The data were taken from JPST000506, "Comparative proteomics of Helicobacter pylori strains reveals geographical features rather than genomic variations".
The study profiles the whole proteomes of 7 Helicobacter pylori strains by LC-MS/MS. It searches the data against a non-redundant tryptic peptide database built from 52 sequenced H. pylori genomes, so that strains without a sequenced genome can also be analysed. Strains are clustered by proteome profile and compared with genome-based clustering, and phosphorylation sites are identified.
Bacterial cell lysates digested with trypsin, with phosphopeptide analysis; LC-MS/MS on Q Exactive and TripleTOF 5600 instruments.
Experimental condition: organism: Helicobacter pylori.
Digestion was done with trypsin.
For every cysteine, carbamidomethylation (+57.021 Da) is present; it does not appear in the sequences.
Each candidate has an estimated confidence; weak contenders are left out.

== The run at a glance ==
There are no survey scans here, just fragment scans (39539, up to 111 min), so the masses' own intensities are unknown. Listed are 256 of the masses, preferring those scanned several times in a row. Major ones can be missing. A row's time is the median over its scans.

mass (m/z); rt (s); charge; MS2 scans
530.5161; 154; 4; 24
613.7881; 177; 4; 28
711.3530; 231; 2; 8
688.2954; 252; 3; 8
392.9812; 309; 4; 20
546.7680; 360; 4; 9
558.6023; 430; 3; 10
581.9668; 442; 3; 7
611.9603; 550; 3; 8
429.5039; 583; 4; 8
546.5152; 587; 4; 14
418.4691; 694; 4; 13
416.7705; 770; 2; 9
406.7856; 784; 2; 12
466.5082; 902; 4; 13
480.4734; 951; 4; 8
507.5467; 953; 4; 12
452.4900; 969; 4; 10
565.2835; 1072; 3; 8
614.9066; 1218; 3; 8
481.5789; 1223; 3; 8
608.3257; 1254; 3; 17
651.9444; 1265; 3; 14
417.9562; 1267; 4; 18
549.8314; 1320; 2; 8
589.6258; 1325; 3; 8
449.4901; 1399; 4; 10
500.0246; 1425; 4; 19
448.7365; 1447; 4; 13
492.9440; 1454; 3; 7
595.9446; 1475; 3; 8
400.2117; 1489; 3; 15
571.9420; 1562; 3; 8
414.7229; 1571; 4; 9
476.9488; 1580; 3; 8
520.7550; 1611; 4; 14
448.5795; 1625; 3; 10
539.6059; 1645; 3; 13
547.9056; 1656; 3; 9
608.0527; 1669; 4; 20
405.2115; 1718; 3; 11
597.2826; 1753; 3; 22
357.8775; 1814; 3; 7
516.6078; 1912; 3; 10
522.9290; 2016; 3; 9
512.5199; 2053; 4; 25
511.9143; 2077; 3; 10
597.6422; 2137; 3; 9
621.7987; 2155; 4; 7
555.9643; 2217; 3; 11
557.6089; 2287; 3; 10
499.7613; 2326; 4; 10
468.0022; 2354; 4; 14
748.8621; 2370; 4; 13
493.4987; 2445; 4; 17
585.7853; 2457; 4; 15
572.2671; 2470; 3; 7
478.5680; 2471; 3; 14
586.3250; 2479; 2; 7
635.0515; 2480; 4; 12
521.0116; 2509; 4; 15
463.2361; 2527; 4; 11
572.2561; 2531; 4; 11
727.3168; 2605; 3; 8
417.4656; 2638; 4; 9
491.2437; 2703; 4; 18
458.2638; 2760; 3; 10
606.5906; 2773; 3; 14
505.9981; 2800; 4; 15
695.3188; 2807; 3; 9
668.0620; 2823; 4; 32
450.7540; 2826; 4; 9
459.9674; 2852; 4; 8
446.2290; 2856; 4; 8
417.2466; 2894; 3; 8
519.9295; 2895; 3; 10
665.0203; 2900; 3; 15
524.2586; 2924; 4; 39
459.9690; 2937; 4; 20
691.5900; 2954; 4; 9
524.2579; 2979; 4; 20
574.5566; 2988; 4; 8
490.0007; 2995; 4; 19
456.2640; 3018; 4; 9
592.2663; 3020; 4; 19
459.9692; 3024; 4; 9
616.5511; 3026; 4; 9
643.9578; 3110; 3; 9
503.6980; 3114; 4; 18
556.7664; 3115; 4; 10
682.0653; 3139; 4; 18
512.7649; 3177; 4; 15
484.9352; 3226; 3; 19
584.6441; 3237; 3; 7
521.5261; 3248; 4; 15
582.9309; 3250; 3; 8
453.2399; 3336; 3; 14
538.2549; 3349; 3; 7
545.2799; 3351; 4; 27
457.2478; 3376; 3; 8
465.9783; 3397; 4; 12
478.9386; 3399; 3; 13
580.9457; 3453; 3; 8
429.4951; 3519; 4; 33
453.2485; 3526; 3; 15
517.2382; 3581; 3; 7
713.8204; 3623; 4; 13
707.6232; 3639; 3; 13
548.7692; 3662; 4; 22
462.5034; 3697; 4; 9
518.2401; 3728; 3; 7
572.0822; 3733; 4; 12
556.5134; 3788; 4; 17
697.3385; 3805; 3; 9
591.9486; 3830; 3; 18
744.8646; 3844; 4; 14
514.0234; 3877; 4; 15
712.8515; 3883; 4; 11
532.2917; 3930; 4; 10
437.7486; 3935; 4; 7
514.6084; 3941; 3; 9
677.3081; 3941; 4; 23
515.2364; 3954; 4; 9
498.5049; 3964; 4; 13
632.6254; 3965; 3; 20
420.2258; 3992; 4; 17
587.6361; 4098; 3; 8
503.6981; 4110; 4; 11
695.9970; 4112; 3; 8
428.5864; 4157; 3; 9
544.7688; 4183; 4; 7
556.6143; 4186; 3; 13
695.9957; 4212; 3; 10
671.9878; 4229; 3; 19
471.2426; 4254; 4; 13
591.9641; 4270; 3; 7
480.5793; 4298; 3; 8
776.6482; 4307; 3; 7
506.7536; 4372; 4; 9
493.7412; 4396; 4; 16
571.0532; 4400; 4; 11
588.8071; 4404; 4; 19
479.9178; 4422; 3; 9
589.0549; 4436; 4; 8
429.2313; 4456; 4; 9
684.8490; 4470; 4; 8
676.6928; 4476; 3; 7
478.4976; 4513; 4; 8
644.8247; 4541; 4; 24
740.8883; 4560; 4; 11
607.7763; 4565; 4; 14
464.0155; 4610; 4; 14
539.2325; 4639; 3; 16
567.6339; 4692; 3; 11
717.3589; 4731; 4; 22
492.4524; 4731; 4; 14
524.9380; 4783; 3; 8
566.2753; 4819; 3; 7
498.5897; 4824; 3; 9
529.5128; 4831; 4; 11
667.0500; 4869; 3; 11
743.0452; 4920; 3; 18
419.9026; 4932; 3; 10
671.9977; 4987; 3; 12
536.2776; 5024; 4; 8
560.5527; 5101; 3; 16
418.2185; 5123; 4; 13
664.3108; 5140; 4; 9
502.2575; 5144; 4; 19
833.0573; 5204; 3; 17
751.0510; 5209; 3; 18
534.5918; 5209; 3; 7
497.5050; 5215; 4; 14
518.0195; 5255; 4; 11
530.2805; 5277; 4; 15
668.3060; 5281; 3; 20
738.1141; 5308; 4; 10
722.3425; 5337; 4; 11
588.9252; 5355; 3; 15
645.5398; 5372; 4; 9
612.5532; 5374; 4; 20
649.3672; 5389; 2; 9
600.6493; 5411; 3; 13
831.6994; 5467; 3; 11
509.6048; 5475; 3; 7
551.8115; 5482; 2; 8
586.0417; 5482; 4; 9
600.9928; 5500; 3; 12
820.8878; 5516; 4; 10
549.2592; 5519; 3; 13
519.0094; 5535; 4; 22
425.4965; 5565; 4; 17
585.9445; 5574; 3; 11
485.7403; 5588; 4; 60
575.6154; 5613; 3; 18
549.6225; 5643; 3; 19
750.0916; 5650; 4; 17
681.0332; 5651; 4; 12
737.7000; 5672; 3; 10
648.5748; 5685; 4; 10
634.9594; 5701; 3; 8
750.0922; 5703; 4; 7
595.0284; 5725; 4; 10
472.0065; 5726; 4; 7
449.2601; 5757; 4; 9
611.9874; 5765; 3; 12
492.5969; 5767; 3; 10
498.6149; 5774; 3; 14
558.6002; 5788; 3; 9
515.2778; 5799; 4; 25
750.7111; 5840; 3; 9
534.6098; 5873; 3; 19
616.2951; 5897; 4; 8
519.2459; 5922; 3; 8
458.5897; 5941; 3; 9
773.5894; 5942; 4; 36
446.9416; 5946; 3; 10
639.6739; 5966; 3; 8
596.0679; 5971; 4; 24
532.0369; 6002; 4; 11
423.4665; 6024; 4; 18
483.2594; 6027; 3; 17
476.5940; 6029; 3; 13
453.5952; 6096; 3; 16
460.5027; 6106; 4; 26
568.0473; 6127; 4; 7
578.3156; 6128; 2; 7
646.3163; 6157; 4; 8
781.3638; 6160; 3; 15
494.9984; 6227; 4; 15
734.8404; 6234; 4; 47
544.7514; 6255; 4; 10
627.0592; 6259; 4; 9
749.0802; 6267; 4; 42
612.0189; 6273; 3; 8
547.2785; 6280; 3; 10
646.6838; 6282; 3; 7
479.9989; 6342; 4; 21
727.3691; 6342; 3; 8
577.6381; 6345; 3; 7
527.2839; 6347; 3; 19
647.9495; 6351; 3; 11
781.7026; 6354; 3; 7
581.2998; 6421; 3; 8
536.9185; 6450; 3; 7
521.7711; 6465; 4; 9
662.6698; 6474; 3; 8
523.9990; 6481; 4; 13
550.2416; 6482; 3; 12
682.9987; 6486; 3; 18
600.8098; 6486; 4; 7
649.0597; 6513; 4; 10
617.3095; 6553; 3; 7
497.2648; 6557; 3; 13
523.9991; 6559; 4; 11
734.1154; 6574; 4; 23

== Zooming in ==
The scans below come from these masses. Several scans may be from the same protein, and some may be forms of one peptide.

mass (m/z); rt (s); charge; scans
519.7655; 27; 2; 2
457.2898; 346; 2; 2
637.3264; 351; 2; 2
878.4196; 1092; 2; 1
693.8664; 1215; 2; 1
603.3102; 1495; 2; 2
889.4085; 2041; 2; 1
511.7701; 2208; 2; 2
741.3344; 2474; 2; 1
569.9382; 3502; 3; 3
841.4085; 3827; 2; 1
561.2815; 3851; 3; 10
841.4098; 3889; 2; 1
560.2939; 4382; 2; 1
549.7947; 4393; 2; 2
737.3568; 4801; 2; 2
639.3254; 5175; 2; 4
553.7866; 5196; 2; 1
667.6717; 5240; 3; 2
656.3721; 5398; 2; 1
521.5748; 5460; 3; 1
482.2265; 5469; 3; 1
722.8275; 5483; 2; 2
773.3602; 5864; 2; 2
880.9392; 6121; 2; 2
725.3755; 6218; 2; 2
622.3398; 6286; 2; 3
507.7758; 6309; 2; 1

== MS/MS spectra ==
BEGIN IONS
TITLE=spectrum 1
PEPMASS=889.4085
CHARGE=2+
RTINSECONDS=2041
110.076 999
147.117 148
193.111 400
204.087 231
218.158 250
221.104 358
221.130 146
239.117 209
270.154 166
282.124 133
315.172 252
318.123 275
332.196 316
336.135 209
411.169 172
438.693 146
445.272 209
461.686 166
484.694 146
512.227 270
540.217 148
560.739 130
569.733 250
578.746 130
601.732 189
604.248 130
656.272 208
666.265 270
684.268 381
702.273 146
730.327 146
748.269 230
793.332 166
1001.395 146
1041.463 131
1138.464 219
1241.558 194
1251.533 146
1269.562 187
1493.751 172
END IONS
Peptide call: HM(+15.99)DGFGSHTFSLINAK (prob. 0.90)
Annotation:
y1 +K 147.117
y2 +A 218.158
y3 +N 332.196
y4 +I 445.272
y14 1493.751
b7 748.269
y3-NH3 315.172
b2-CH4SO 221.104
b3-CH4SO 336.135
b5-CH4SO 540.217
b9-H2O^2+ 484.694
b11-H2O^2+ 601.732
b12-CH4SO 1269.562
a1 110.076
internal-GSH 282.124

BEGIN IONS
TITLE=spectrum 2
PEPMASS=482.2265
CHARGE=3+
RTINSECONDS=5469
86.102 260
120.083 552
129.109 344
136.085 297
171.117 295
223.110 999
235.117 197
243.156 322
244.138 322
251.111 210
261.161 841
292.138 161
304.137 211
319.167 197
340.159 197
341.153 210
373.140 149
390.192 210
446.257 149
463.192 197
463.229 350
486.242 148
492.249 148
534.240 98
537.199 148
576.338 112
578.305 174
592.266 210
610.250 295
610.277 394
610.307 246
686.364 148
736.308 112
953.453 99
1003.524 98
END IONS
Peptide call: SYAGLEDVFSDNK (prob. 0.99)
Annotation:
y2 +NK 261.161
y4 +SD 463.229
y5 +F 610.277
y8 +EDV 953.453
b2 +SY 251.111
b5 +AGL 492.249
b7 +ED 736.308
y2-NH3 244.138
y5-H2O 592.266
b3-H2O 304.137
a2 223.110
internal-GL 171.117
internal-YA 235.117
internal-YAG 292.138
immonium F 120.083

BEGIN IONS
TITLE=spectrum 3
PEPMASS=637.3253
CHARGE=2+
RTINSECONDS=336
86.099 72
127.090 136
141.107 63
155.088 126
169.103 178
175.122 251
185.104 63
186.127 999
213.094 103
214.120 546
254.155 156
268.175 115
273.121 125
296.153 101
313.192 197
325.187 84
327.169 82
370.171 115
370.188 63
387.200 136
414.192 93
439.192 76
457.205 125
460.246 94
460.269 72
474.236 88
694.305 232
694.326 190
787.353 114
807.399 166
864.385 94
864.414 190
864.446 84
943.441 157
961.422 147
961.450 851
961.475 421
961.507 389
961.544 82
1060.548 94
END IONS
Peptide call: NVVPGIGYSPDR (prob. 0.99)
Annotation:
y1 +R 175.122
y3 +PD 387.200
y4 +S 474.236
y6 +GY 694.305
y7 +I 807.399
y8 +G 864.414
y9 +P 961.475
y10 +V 1060.548
b2 +NV 214.120
b3 +V 313.192
y2-NH3 273.121
y3-NH3 370.171
y4-NH3 457.205
y9-H2O 943.441
b3-NH3 296.153
a2 186.127
internal-VPG 254.155
internal-PGIG 325.187
immonium L/I 86.099

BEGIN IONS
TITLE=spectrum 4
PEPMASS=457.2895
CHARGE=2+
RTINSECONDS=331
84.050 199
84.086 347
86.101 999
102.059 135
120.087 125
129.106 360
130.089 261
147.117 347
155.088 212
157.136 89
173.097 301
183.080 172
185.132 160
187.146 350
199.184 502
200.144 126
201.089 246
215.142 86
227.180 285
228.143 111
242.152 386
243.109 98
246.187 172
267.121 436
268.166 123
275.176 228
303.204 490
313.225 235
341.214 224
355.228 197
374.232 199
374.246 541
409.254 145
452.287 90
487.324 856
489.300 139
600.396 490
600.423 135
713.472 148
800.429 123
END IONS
Peptide call: EAIILAGVK (prob. 0.99)
Annotation:
y1 +K 147.117
y2 +V 246.187
y3 +G 303.204
y4 +A 374.246
y5 +L 487.324
y6 +I 600.396
y7 +I 713.472
b2 +EA 201.089
y1-H2O 129.106
y1-NH3 130.089
b2-H2O 183.080
b4-H2O 409.254
a1 102.059
a2 173.097
internal-LAG 242.152

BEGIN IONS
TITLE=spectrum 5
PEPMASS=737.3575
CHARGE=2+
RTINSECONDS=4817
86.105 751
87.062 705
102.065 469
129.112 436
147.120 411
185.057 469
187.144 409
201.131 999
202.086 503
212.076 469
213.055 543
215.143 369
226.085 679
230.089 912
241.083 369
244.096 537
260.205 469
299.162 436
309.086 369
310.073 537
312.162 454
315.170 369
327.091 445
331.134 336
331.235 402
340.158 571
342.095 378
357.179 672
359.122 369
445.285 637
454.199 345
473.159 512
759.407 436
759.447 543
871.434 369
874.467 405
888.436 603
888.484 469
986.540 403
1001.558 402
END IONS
Peptide call: NDNEIENSLNALK (prob. 0.99)
Annotation:
y2 +LK 260.205
y3 +A 331.235
y4 +N 445.285
y7 +NSL 759.447
y8 +E 888.484
y9 +I 1001.558
b4 473.159
y8-NH3 871.434
b2-H2O 212.076
b2-NH3 213.055
b3-NH3 327.091
a2 202.086
internal-NSL 315.170
internal-NEI 357.179
internal-DNE 359.122

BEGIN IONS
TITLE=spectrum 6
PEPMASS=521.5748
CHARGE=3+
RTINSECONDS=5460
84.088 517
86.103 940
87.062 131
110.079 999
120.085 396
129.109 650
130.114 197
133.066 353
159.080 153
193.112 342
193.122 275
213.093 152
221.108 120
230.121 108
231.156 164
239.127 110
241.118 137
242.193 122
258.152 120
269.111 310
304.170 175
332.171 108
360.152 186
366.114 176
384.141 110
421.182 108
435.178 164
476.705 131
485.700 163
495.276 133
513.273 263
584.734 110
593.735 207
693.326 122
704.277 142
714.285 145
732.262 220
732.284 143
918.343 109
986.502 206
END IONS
Peptide call: HMDGFGSHTFSLIN (prob. 0.85)
Annotation:
y1 +N 133.066
b2 +HM 269.111
b3 +D 384.141
b7 732.284
b8^2+ +H 435.178
b9^2+ +T 485.700
b7-H2O 714.285
b9-H2O^2+ 476.705
b11-H2O^2+ 593.735
a2 241.118
immonium F 120.085

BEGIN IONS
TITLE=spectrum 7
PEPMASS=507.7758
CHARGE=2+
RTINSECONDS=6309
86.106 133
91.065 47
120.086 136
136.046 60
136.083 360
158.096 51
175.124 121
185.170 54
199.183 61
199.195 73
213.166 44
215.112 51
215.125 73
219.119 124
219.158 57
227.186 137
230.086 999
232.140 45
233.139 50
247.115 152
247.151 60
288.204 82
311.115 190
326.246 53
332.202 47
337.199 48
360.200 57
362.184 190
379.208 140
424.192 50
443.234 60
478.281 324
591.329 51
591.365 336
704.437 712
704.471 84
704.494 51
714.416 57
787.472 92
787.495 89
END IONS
Peptide call: YM(+15.99)LLVFGR (prob. 0.99)
Annotation:
y1 +R 175.124
y2 +G 232.140
y3 +F 379.208
y4 +V 478.281
y5 +L 591.365
y6 +L 704.437
b2 +YM(+15.99) 311.115
b3 +L 424.192
y1-NH3 158.096
y2-NH3 215.112
y3-NH3 362.184
y7-CH4SO 787.495
b3-CH4SO 360.200
internal-LLV 326.246

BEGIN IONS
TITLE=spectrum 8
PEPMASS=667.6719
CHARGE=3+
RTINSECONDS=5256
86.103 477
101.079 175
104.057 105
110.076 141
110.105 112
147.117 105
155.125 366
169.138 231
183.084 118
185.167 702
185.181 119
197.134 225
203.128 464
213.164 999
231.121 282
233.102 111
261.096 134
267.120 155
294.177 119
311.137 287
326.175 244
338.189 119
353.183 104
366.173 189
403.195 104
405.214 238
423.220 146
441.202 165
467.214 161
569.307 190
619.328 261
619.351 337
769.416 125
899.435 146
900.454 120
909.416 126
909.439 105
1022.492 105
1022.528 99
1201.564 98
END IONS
Peptide call: VMEAQLQSTIMTVHEVGK (prob. 0.90)
Annotation:
y1 +K 147.117
y5 569.307
y7 +TV 769.416
y8 +M 900.454
b2 +VM 231.121
b16^2+ 899.435
y6-NH3^2+ 326.175
a2 203.128

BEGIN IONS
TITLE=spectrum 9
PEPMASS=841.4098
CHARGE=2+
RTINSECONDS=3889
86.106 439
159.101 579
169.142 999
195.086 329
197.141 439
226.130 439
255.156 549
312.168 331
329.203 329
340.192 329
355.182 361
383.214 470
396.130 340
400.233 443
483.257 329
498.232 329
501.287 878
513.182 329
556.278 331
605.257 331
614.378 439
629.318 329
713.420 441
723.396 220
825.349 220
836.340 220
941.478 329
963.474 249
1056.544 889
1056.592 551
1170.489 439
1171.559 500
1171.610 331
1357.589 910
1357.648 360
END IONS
Peptide call: GAPVWDDNNVITAGPR (prob. 0.99)
Annotation:
y3 +GPR 329.203
y4 +A 400.233
y5 +T 501.287
y6 +I 614.378
y7 +V 713.420
y10 +DNN 1056.544
y11 +D 1171.559
y12 +W 1357.648
y3-NH3 312.168
y4-NH3 383.214
y5-H2O 483.257
internal-PVWD 498.232

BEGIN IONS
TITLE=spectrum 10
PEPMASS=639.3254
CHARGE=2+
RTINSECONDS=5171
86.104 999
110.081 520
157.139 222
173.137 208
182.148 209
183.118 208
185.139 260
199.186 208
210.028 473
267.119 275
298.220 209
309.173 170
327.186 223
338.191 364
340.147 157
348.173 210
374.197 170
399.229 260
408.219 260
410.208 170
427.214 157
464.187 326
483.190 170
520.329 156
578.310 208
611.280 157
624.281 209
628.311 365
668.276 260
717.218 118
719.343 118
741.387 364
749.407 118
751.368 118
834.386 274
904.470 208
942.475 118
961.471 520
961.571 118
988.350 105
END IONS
Peptide call: unknown

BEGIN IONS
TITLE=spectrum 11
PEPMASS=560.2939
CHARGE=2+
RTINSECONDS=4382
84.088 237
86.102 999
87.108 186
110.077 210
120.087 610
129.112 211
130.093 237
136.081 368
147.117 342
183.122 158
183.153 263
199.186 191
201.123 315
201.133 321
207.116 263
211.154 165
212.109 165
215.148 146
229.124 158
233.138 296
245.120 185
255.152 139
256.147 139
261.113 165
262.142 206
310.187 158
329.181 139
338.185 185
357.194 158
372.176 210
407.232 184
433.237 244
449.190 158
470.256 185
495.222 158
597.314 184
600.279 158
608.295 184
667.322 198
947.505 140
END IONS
Peptide call: DLFSHLPYK (prob. 0.99)
Annotation:
y1 +K 147.117
y2 +Y 310.187
y3 +P 407.232
y5^2+ +HL 329.181
b2 +DL 229.124
b5 +FSH 600.279
b6^2+ +L 357.194
y1-NH3 130.093
a2 201.123
immonium F 120.087
immonium Y 136.081

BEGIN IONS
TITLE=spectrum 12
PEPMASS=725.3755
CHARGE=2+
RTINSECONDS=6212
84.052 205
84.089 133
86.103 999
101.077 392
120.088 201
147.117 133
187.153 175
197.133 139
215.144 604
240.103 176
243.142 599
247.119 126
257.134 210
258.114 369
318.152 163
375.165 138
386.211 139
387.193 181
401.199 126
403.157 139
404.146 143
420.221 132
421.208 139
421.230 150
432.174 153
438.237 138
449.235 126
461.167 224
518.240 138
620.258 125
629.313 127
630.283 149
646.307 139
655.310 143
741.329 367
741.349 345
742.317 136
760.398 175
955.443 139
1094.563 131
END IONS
Peptide call: LEISTFLQNQEK (prob. 0.90)
Annotation:
y1 +K 147.117
y4 +NQE 518.240
y5 +Q 646.307
y9 1094.563
b2 +LE 243.142
y3-H2O 386.211
y3-NH3 387.193
y5-NH3 629.313
a2 215.144

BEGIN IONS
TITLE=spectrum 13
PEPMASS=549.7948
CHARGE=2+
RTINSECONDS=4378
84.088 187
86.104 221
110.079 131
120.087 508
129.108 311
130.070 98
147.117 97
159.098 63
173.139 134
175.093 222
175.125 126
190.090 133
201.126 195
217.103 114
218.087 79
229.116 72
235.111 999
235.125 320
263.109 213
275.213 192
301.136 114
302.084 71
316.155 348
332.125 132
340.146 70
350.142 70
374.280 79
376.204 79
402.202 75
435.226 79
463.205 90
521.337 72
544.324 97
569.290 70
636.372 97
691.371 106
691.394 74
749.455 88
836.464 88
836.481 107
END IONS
Peptide call: DFSLDFVKK (prob. 0.99)
Annotation:
y1 +K 147.117
y2 +K 275.213
y3 +V 374.280
y4 +F 521.337
y5 +D 636.372
y6 +L 749.455
y7 +S 836.481
b2 +DF 263.109
b3 +S 350.142
b4 +L 463.205
b3-H2O 332.125
a2 235.111
a4 435.226
internal-SLD 316.155

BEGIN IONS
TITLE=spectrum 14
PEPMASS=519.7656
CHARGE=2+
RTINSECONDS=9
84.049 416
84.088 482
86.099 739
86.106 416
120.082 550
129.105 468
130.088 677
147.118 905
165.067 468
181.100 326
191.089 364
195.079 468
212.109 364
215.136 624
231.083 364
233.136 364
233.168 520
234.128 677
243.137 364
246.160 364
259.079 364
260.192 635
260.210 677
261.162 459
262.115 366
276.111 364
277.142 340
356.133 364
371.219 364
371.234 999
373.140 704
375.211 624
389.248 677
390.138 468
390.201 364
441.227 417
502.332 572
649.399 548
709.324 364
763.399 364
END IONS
Peptide call: M(+15.99)QNFIEIK (prob. 0.99)
Annotation:
y1 +K 147.118
y2 +I 260.192
y3 +E 389.248
y4 +I 502.332
y5 +F 649.399
b2 +M(+15.99)Q 276.111
b3 +N 390.138
y1-H2O 129.105
y1-NH3 130.088
y3-H2O 371.234
b2-CH4SO 212.109
b2-NH3 259.079
internal-NFI 375.211
immonium L/I 86.099
immonium F 120.082

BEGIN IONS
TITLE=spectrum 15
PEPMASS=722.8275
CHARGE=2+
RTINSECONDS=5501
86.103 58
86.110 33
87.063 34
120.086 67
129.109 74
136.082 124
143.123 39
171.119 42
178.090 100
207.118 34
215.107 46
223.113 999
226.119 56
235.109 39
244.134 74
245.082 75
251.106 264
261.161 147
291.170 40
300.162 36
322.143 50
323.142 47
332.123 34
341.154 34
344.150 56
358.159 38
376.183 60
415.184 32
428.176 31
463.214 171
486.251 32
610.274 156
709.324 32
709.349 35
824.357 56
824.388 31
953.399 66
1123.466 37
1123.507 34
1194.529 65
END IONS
Same neutral mass as scan 2, at another charge. Recurring here: that scan's b2, y2 and y5.
Peptide call: SYAGLEDVFSDNK (prob. 0.99)
Annotation:
y2 +NK 261.161
y3 +D 376.183
y4 +S 463.214
y5 +F 610.274
y6 +V 709.349
y7 +D 824.388
y8 +E 953.399
y10 +GL 1123.507
y11 +A 1194.529
b2 +SY 251.106
b3 +A 322.143
y2-NH3 244.134
y3-H2O 358.159
a2 223.113
internal-YA 235.109
internal-EDV 344.150
internal-GLED 415.184

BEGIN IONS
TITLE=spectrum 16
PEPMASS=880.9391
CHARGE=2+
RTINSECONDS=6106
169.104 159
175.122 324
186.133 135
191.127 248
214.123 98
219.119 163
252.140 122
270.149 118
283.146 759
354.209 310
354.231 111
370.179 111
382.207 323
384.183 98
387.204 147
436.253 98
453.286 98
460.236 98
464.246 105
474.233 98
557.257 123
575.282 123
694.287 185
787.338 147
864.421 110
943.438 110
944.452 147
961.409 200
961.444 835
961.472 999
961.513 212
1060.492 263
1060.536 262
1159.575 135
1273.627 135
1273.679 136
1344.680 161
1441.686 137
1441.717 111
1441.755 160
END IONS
Against scan 3, the neutral mass is about 487.23 Da heavier. Shared peaks include scan 3's y1, y3, y4, y8, y9 and y10.
Peptide call: AFTPANVVPGIGYSPDR (prob. 0.99)
Annotation:
y1 +R 175.122
y3 +PD 387.204
y4 +S 474.233
y8 864.421
y9 +P 961.472
y10 +V 1060.536
y11 +V 1159.575
y12 +N 1273.679
y13 +A 1344.680
y14 +P 1441.755
b2 +AF 219.119
y3-NH3 370.179
y9-H2O 943.438
y9-NH3 944.452
internal-TPA-H2O 252.140
internal-TPA 270.149
internal-PAN 283.146
internal-PANV 382.207
internal-TPAN 384.183
internal-PGIGYS 575.282

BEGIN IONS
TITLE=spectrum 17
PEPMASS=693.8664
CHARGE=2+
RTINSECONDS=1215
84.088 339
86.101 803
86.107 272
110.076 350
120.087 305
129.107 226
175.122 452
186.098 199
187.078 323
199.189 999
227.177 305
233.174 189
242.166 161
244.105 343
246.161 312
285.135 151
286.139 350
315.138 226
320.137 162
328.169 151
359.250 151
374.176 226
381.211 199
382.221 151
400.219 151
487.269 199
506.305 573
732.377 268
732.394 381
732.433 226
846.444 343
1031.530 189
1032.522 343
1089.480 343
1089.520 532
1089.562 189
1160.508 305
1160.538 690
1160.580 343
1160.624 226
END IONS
Peptide call: LIAGGENPEFIAR (prob. 0.99)
Annotation:
y1 +R 175.122
y2 +A 246.161
y3 +I 359.250
y4 +F 506.305
y6 +PE 732.394
y7 +N 846.444
y9 +GE 1032.522
y10 +G 1089.520
y11 +A 1160.580
b2 +LI 227.177
a2 199.189
internal-AGGE 315.138
internal-PEF 374.176

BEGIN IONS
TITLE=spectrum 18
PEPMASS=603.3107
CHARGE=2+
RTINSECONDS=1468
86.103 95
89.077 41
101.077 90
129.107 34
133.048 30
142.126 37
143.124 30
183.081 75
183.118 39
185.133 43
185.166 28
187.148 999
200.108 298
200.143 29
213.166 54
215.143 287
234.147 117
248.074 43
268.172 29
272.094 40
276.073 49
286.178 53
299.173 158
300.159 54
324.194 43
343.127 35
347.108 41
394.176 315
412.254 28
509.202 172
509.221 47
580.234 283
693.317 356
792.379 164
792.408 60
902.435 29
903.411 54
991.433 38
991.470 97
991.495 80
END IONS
Peptide call: TIAQVIADCSK (prob. 0.99)
Annotation:
y2 +SK 234.147
y3 +C 394.176
y4 +D 509.202
y5 +A 580.234
y6 +I 693.317
y7 +V 792.379
y9 +AQ 991.495
b2 +TI 215.143
b3 +A 286.178
y8-H2O 902.435
y8-NH3 903.411
b3-H2O 268.172
a2 187.148
internal-CS 248.074
internal-AQV 299.173
internal-IAD 300.159
internal-ADC 347.108
internal-IAQV 412.254

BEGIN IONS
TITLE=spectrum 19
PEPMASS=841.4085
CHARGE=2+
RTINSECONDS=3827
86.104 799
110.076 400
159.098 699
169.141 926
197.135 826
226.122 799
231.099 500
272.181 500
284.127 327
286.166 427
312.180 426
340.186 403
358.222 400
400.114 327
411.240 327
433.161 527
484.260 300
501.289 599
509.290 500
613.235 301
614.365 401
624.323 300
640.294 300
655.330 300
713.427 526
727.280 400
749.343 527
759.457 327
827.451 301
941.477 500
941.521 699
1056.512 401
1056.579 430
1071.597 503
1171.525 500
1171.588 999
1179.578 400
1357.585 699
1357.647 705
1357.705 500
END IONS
Same precursor as scan 9. Shared peaks include that scan's y5, y6, y7 and y12.
Peptide call: GAPVWDDNNVITAGPR (prob. 0.99)
Annotation:
y2 +PR 272.181
y5 +TAG 501.289
y6 +I 614.365
y7 +V 713.427
y8 +N 827.451
y9 +N 941.521
y10 +D 1056.512
y11 +D 1171.588
y12 +W 1357.647
b3 +GAP 226.122
y5-NH3 484.260

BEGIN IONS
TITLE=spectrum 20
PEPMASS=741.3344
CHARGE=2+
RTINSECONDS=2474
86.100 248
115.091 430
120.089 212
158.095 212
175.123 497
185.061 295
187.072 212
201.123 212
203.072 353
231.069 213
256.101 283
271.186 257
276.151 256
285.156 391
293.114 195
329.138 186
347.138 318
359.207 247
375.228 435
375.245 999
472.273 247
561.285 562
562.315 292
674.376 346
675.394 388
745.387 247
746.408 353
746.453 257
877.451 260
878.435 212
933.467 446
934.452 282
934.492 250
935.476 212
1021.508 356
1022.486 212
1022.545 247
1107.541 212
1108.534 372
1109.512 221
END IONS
Peptide call: none found

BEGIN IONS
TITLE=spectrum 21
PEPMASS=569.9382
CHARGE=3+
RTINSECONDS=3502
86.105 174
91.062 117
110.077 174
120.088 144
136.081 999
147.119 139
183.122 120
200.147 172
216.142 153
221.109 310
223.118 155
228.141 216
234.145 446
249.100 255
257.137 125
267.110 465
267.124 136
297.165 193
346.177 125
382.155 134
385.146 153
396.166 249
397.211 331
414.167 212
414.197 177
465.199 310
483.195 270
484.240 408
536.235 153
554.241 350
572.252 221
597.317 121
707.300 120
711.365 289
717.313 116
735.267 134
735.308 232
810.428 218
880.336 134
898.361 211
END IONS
Peptide call: EHFSAYYVNISYSK (prob. 0.99)
Annotation:
y2 +SK 234.145
y3 +Y 397.211
y4 +S 484.240
y5 +I 597.317
y6 +N 711.365
y7 +V 810.428
b2 +EH 267.110
b3 +F 414.167
b5 +SA 572.252
b6 +Y 735.308
b7 +Y 898.361
y2-H2O 216.142
b2-H2O 249.100
b3-H2O 396.166
b4-H2O 483.195
b5-H2O 554.241
b6-H2O 717.313
b7-H2O 880.336

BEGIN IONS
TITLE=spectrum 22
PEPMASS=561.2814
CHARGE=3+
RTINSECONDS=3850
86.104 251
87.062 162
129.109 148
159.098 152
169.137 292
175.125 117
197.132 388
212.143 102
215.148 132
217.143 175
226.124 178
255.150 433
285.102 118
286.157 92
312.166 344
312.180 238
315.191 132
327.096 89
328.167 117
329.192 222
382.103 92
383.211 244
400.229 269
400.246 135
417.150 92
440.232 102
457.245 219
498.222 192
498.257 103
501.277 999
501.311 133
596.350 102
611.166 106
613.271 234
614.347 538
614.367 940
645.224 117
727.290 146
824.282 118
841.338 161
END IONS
The same neutral mass as scan 9, in a different charge state. The peaks in common include that scan's y4, y5 and y6.
Peptide call: GAPVWDDNNVITAGPR (prob. 0.90)
Annotation:
y1 +R 175.125
y3 +GP 329.192
y4 +A 400.229
y5 +T 501.277
y6 +I 614.367
b3 +GAP 226.124
y2-NH3 255.150
y3-NH3 312.166
y4-NH3 383.211
y6-H2O 596.350
internal-PV-CO 169.137
internal-PV 197.132
internal-VW 286.157
internal-NNV 328.167
internal-PVWDD 613.271

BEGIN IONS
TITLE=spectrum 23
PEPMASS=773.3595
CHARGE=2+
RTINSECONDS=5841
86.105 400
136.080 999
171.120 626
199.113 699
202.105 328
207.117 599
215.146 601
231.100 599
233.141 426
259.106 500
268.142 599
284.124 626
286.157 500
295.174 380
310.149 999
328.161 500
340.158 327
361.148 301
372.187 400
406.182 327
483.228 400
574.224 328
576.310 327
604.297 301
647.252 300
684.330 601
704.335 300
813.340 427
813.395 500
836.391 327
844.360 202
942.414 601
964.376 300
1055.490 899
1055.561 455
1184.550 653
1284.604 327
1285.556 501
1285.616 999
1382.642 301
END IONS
Peptide call: YPTELEEFYAQR (prob. 0.99)
Annotation:
y5 684.330
y6 +E 813.395
y7 +E 942.414
y8 +L 1055.490
y9 +E 1184.550
y10 +T 1285.616
y11 +P 1382.642
b5 604.297
y2-NH3 286.157
b7-H2O 844.360
a1 136.080

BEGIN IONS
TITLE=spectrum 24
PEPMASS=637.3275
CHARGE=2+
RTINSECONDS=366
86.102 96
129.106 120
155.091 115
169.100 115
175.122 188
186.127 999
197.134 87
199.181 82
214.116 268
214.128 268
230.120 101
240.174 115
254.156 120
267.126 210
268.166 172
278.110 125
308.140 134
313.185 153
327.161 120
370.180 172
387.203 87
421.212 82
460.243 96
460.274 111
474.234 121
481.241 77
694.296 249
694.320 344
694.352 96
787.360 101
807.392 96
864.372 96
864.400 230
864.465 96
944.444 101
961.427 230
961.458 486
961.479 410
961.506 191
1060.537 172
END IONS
The same precursor as scan 3. Shared peaks include that scan's y1, y3, y4, y6, y7, y8, y9 and y10.
Peptide call: NVVPGIGYSPDR (prob. 0.99)
Annotation:
y1 +R 175.122
y3 +PD 387.203
y4 +S 474.234
y6 +GY 694.320
y7 +I 807.392
y8 +G 864.400
y9 +P 961.479
y9^2+ 481.241
y10 +V 1060.537
b2 +NV 214.116
b3 +V 313.185
y3-NH3 370.180
y9-NH3 944.444
a2 186.127
internal-PGI 268.166
internal-IGYS 421.212

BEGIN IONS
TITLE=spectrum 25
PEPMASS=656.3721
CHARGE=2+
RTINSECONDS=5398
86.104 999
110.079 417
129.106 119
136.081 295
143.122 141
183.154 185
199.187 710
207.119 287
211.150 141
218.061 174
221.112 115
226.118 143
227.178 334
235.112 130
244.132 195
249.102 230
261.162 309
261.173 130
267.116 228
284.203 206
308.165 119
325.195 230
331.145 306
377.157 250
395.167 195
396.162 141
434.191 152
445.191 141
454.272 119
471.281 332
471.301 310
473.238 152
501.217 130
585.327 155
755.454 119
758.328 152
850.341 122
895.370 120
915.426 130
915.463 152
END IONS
Peptide call: LIGICGLNPINK (prob. 0.99)
Annotation:
y2 +NK 261.162
y4 +PI 471.301
y5 +N 585.327
y7 +GL 755.454
y8 +C 915.463
b2 +LI 227.178
b3 +G 284.203
y1-H2O 129.106
y2-NH3 244.132
y4-NH3 454.272
a2 199.187
internal-LNP 325.195
internal-GIC 331.145
internal-CGLN 445.191

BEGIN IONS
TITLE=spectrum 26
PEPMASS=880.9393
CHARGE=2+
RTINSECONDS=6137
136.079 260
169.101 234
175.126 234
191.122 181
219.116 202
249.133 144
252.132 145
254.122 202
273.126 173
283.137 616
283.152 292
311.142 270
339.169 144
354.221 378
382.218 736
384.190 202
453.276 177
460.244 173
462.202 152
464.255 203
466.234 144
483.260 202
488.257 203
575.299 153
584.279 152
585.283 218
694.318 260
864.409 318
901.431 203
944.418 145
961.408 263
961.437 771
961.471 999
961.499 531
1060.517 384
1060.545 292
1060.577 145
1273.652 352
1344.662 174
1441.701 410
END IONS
The same precursor as scan 16. Shared peaks include scan 16's b2, y1, y8, y9, y10, y12 and y13.
Peptide call: AFTPANVVPGIGYSPDR (prob. 0.99)
Annotation:
y1 +R 175.126
y6 694.318
y8 +GI 864.409
y9 +P 961.471
y10 +V 1060.545
y12 +NV 1273.652
y13 +A 1344.662
y14 +P 1441.701
b2 +AF 219.116
b5 +TPA 488.257
y2-NH3 273.126
y9-NH3 944.418
b6-H2O 584.279
b6-NH3 585.283
a2 191.122
internal-PAN 283.137
internal-TPAN 384.190

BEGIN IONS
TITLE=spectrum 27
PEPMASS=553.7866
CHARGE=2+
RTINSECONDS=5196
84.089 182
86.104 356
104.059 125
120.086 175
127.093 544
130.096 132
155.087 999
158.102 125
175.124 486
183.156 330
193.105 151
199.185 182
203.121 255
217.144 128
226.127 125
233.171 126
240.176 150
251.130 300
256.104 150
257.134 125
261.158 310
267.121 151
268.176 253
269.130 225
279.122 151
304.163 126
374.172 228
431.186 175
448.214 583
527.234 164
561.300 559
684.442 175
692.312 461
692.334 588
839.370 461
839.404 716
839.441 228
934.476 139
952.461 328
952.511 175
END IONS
Peptide call: GPLFMLGSER (prob. 0.99)
Annotation:
y1 +R 175.124
y2 +E 304.163
y4 +GS 448.214
y5 +L 561.300
y6 +M 692.334
y7 +F 839.404
y8 +L 952.511
b2 +GP 155.087
b3 +L 268.176
y3-NH3 374.172
y4-NH3 431.186
y8-H2O 934.476
a3 240.176
internal-LF-CO 233.171
internal-LF 261.158
internal-FM 279.122

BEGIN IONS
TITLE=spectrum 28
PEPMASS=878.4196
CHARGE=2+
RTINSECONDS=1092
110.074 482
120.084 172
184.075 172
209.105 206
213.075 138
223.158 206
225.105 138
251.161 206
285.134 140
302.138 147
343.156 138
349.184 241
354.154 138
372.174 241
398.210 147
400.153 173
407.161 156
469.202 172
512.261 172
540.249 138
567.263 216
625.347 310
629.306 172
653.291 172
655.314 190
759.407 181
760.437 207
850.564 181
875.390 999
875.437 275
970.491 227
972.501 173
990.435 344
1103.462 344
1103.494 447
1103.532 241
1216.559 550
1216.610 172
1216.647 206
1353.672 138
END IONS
Peptide call: APSFHIIN(+0.98)GYAHSNAR (prob. 0.90)
Annotation:
y6 655.314
y8 +GY 875.390
y9 +N(+0.98) 990.435
y10 +I 1103.532
y11 +I 1216.610
y12 +H 1353.672
b5 540.249
y5-NH3 567.263
a5 512.261
internal-N(+0.98)GYA 407.161
immonium H 110.074

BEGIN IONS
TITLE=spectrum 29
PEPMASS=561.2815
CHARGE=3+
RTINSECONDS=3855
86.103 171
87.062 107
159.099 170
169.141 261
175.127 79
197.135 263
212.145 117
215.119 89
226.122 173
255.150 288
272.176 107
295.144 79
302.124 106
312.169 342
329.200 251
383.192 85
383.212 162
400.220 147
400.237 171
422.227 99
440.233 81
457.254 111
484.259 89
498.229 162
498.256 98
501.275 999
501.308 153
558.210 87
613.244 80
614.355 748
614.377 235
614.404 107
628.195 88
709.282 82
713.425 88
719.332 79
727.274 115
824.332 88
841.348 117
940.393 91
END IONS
Same precursor as scan 22 and at about the same time. Recurring here: scan 22's b3, y1, y3, y4, y5 and y6.
Peptide call: GAPVWDDNNVITAGPR (prob. 0.90)
Annotation:
y1 +R 175.127
y2 +P 272.176
y3 +G 329.200
y4 +A 400.237
y5 +T 501.275
y6 +I 614.355
y7 +V 713.425
b3 +GAP 226.122
y2-NH3 255.150
y3-NH3 312.169
y4-NH3 383.212
y5-NH3 484.259
internal-PV 197.135

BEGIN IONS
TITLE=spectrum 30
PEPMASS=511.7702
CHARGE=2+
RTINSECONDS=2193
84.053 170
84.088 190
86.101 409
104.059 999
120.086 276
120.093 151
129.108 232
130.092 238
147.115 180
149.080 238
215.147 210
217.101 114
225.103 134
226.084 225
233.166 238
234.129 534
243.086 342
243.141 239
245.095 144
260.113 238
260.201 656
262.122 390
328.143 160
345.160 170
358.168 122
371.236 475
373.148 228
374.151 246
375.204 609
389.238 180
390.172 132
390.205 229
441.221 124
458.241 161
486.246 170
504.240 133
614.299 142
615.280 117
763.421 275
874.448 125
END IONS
Relative to scan 14, the neutral mass is about 15.99 Da lighter. Recurring here: scan 14's y1 and y3. Moved by the same mass: that scan's b2 to 260.113, b3 to 374.151.
Peptide call: MQNFIEIK (prob. 0.99)
Annotation:
y1 +K 147.115
y2 +I 260.201
y3 +E 389.238
y6 +NFI 763.421
b2 +MQ 260.113
b3 +N 374.151
y1-NH3 130.092
y3-H2O 371.236
y7-NH3 874.448
b2-NH3 243.086
internal-NFI 375.204
internal-FIE 390.205

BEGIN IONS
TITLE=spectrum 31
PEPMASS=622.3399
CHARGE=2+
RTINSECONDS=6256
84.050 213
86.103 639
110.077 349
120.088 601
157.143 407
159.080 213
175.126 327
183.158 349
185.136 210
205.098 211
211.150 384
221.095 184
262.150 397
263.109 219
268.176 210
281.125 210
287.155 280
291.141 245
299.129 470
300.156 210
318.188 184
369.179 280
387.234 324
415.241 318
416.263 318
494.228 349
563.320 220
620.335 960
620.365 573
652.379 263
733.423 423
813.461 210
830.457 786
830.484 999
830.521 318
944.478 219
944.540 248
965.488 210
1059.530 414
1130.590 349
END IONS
Peptide call: IADNPLGFIQR (prob. 0.99)
Annotation:
y3 +IQR 416.263
y4 +F 563.320
y5 +G 620.365
y6 +L 733.423
y7 +P 830.484
y8 +N 944.540
y9 +D 1059.530
y10 +A 1130.590
b3 +IAD 300.156
y7-NH3 813.461
b5-NH3 494.228

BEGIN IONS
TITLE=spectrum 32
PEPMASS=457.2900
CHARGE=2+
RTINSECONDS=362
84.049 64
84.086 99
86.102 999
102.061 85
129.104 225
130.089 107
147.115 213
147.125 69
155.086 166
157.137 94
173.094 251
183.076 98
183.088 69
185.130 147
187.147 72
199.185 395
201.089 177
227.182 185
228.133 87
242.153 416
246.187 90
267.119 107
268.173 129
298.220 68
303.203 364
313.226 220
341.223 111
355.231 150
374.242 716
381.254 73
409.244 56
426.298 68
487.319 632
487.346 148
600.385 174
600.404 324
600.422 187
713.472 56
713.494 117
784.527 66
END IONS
The same precursor as scan 4. Recurring here: scan 4's b2, y1, y2, y3, y4, y5 and y6.
Peptide call: EAIILAGVK (prob. 0.99)
Annotation:
y1 +K 147.115
y2 +V 246.187
y3 +G 303.203
y4 +A 374.242
y5 +L 487.319
y6 +I 600.404
y7 +I 713.494
y8 +A 784.527
b2 +EA 201.089
y1-H2O 129.104
y1-NH3 130.089
b2-H2O 183.076
b4-H2O 409.244
a2 173.094
internal-AI-CO 157.137
internal-AI 185.130
internal-AGV 228.133
internal-LAG 242.153
internal-LAGV 341.223
internal-ILAG 355.231

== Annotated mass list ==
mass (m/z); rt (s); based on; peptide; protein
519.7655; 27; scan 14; M(+15.99)QNFIEIK; Protein jag (A0A7K1P0A6)
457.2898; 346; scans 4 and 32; EAIILAGVK; Protein jag (A0A7K1P0A6)
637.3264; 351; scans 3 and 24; NVVPGIGYSPDR; Catalase (A0A7K1P2A7)
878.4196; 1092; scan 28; APSFHIIN(+0.98)GYAHSNAR; a variant or close relative of tsf
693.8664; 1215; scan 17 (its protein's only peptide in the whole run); LIAGGENPEFIAR; Replication-associated recombination protein A (A0A2T6V0U6) (rests on one peptide)
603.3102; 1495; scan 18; TIAQVIADCSK; tsf
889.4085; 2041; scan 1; HM(+15.99)DGFGSHTFSLINAK; Catalase (A0A7K1P2A7)
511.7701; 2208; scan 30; MQNFIEIK; Protein jag (A0A7K1P0A6)
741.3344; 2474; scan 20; not assigned; -
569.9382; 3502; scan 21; EHFSAYYVNISYSK; Thioredoxin fold domain-containing protein (A0ABD7CDU5)
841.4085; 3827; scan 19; GAPVWDDNNVITAGPR; Catalase (A0A7K1P2A7)
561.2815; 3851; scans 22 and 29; GAPVWDDNNVITAGPR; Catalase (A0A7K1P2A7)
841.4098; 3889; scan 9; GAPVWDDNNVITAGPR; Catalase (A0A7K1P2A7)
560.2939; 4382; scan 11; DLFSHLPYK; Protein jag (A0A7K1P0A6)
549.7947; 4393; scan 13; DFSLDFVKK; tsf
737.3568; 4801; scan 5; NDNEIENSLNALK; bioA
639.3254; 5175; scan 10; not assigned; -
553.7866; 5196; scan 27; GPLFMLGSER; Uncharacterized protein (A0AAE7DUD4)
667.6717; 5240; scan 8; VMEAQLQSTIMTVHEVGK; Protein jag (A0A7K1P0A6)
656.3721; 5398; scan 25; LIGICGLNPINK; GNAT family N-acetyltransferase (A0ABD7CDA3)
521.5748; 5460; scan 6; HMDGFGSHTFSLIN; Catalase (A0A7K1P2A7)
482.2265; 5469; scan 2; SYAGLEDVFSDNK; a variant or close relative of Thioredoxin fold domain-containing protein (A0ABD7CDU5)
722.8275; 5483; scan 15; SYAGLEDVFSDNK; a variant or close relative of Thioredoxin fold domain-containing protein (A0ABD7CDU5)
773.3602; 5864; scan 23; YPTELEEFYAQR; GNAT family N-acetyltransferase (A0ABD7CDA3)
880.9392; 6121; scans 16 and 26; AFTPANVVPGIGYSPDR; Catalase (A0A7K1P2A7)
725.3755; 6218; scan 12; LEISTFLQNQEK; Protein jag (A0A7K1P0A6)
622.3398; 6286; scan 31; IADNPLGFIQR; GNAT family N-acetyltransferase (A0ABD7CDA3)
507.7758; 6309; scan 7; YM(+15.99)LLVFGR; Thioredoxin fold domain-containing protein (A0ABD7CDU5)

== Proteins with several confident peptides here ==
- Scans 1, 3, 6, 9, 16, 19, 22, 24, 26 and 29: 5 peptides of Catalase (F7218_07010, A0A7K1P2A7). These scans cover residues 13-28, 192-207 and 314-330 of its 505 residues.
- Scans 2, 7, 15 and 21: 3 peptides of Thioredoxin fold domain-containing protein (HGK51_05095, A0ABD7CDU5) or of its close relatives.
- Scans 4, 8, 11, 12, 14, 30 and 32: 5 peptides of Protein jag (F7218_03205, A0A7K1P0A6). These scans cover residues 1-8, 49-57, 125-133 and 188-217 of its 265 residues.
- Scans 13, 18 and 28: 3 peptides of Elongation factor Ts (tsf, Q9ZJ71) or of its close relatives.
- Scans 23, 25 and 31: 3 peptides of GNAT family N-acetyltransferase (HGK51_04540, A0ABD7CDA3). These scans cover residues 10-32 and 62-73 of its 161 residues.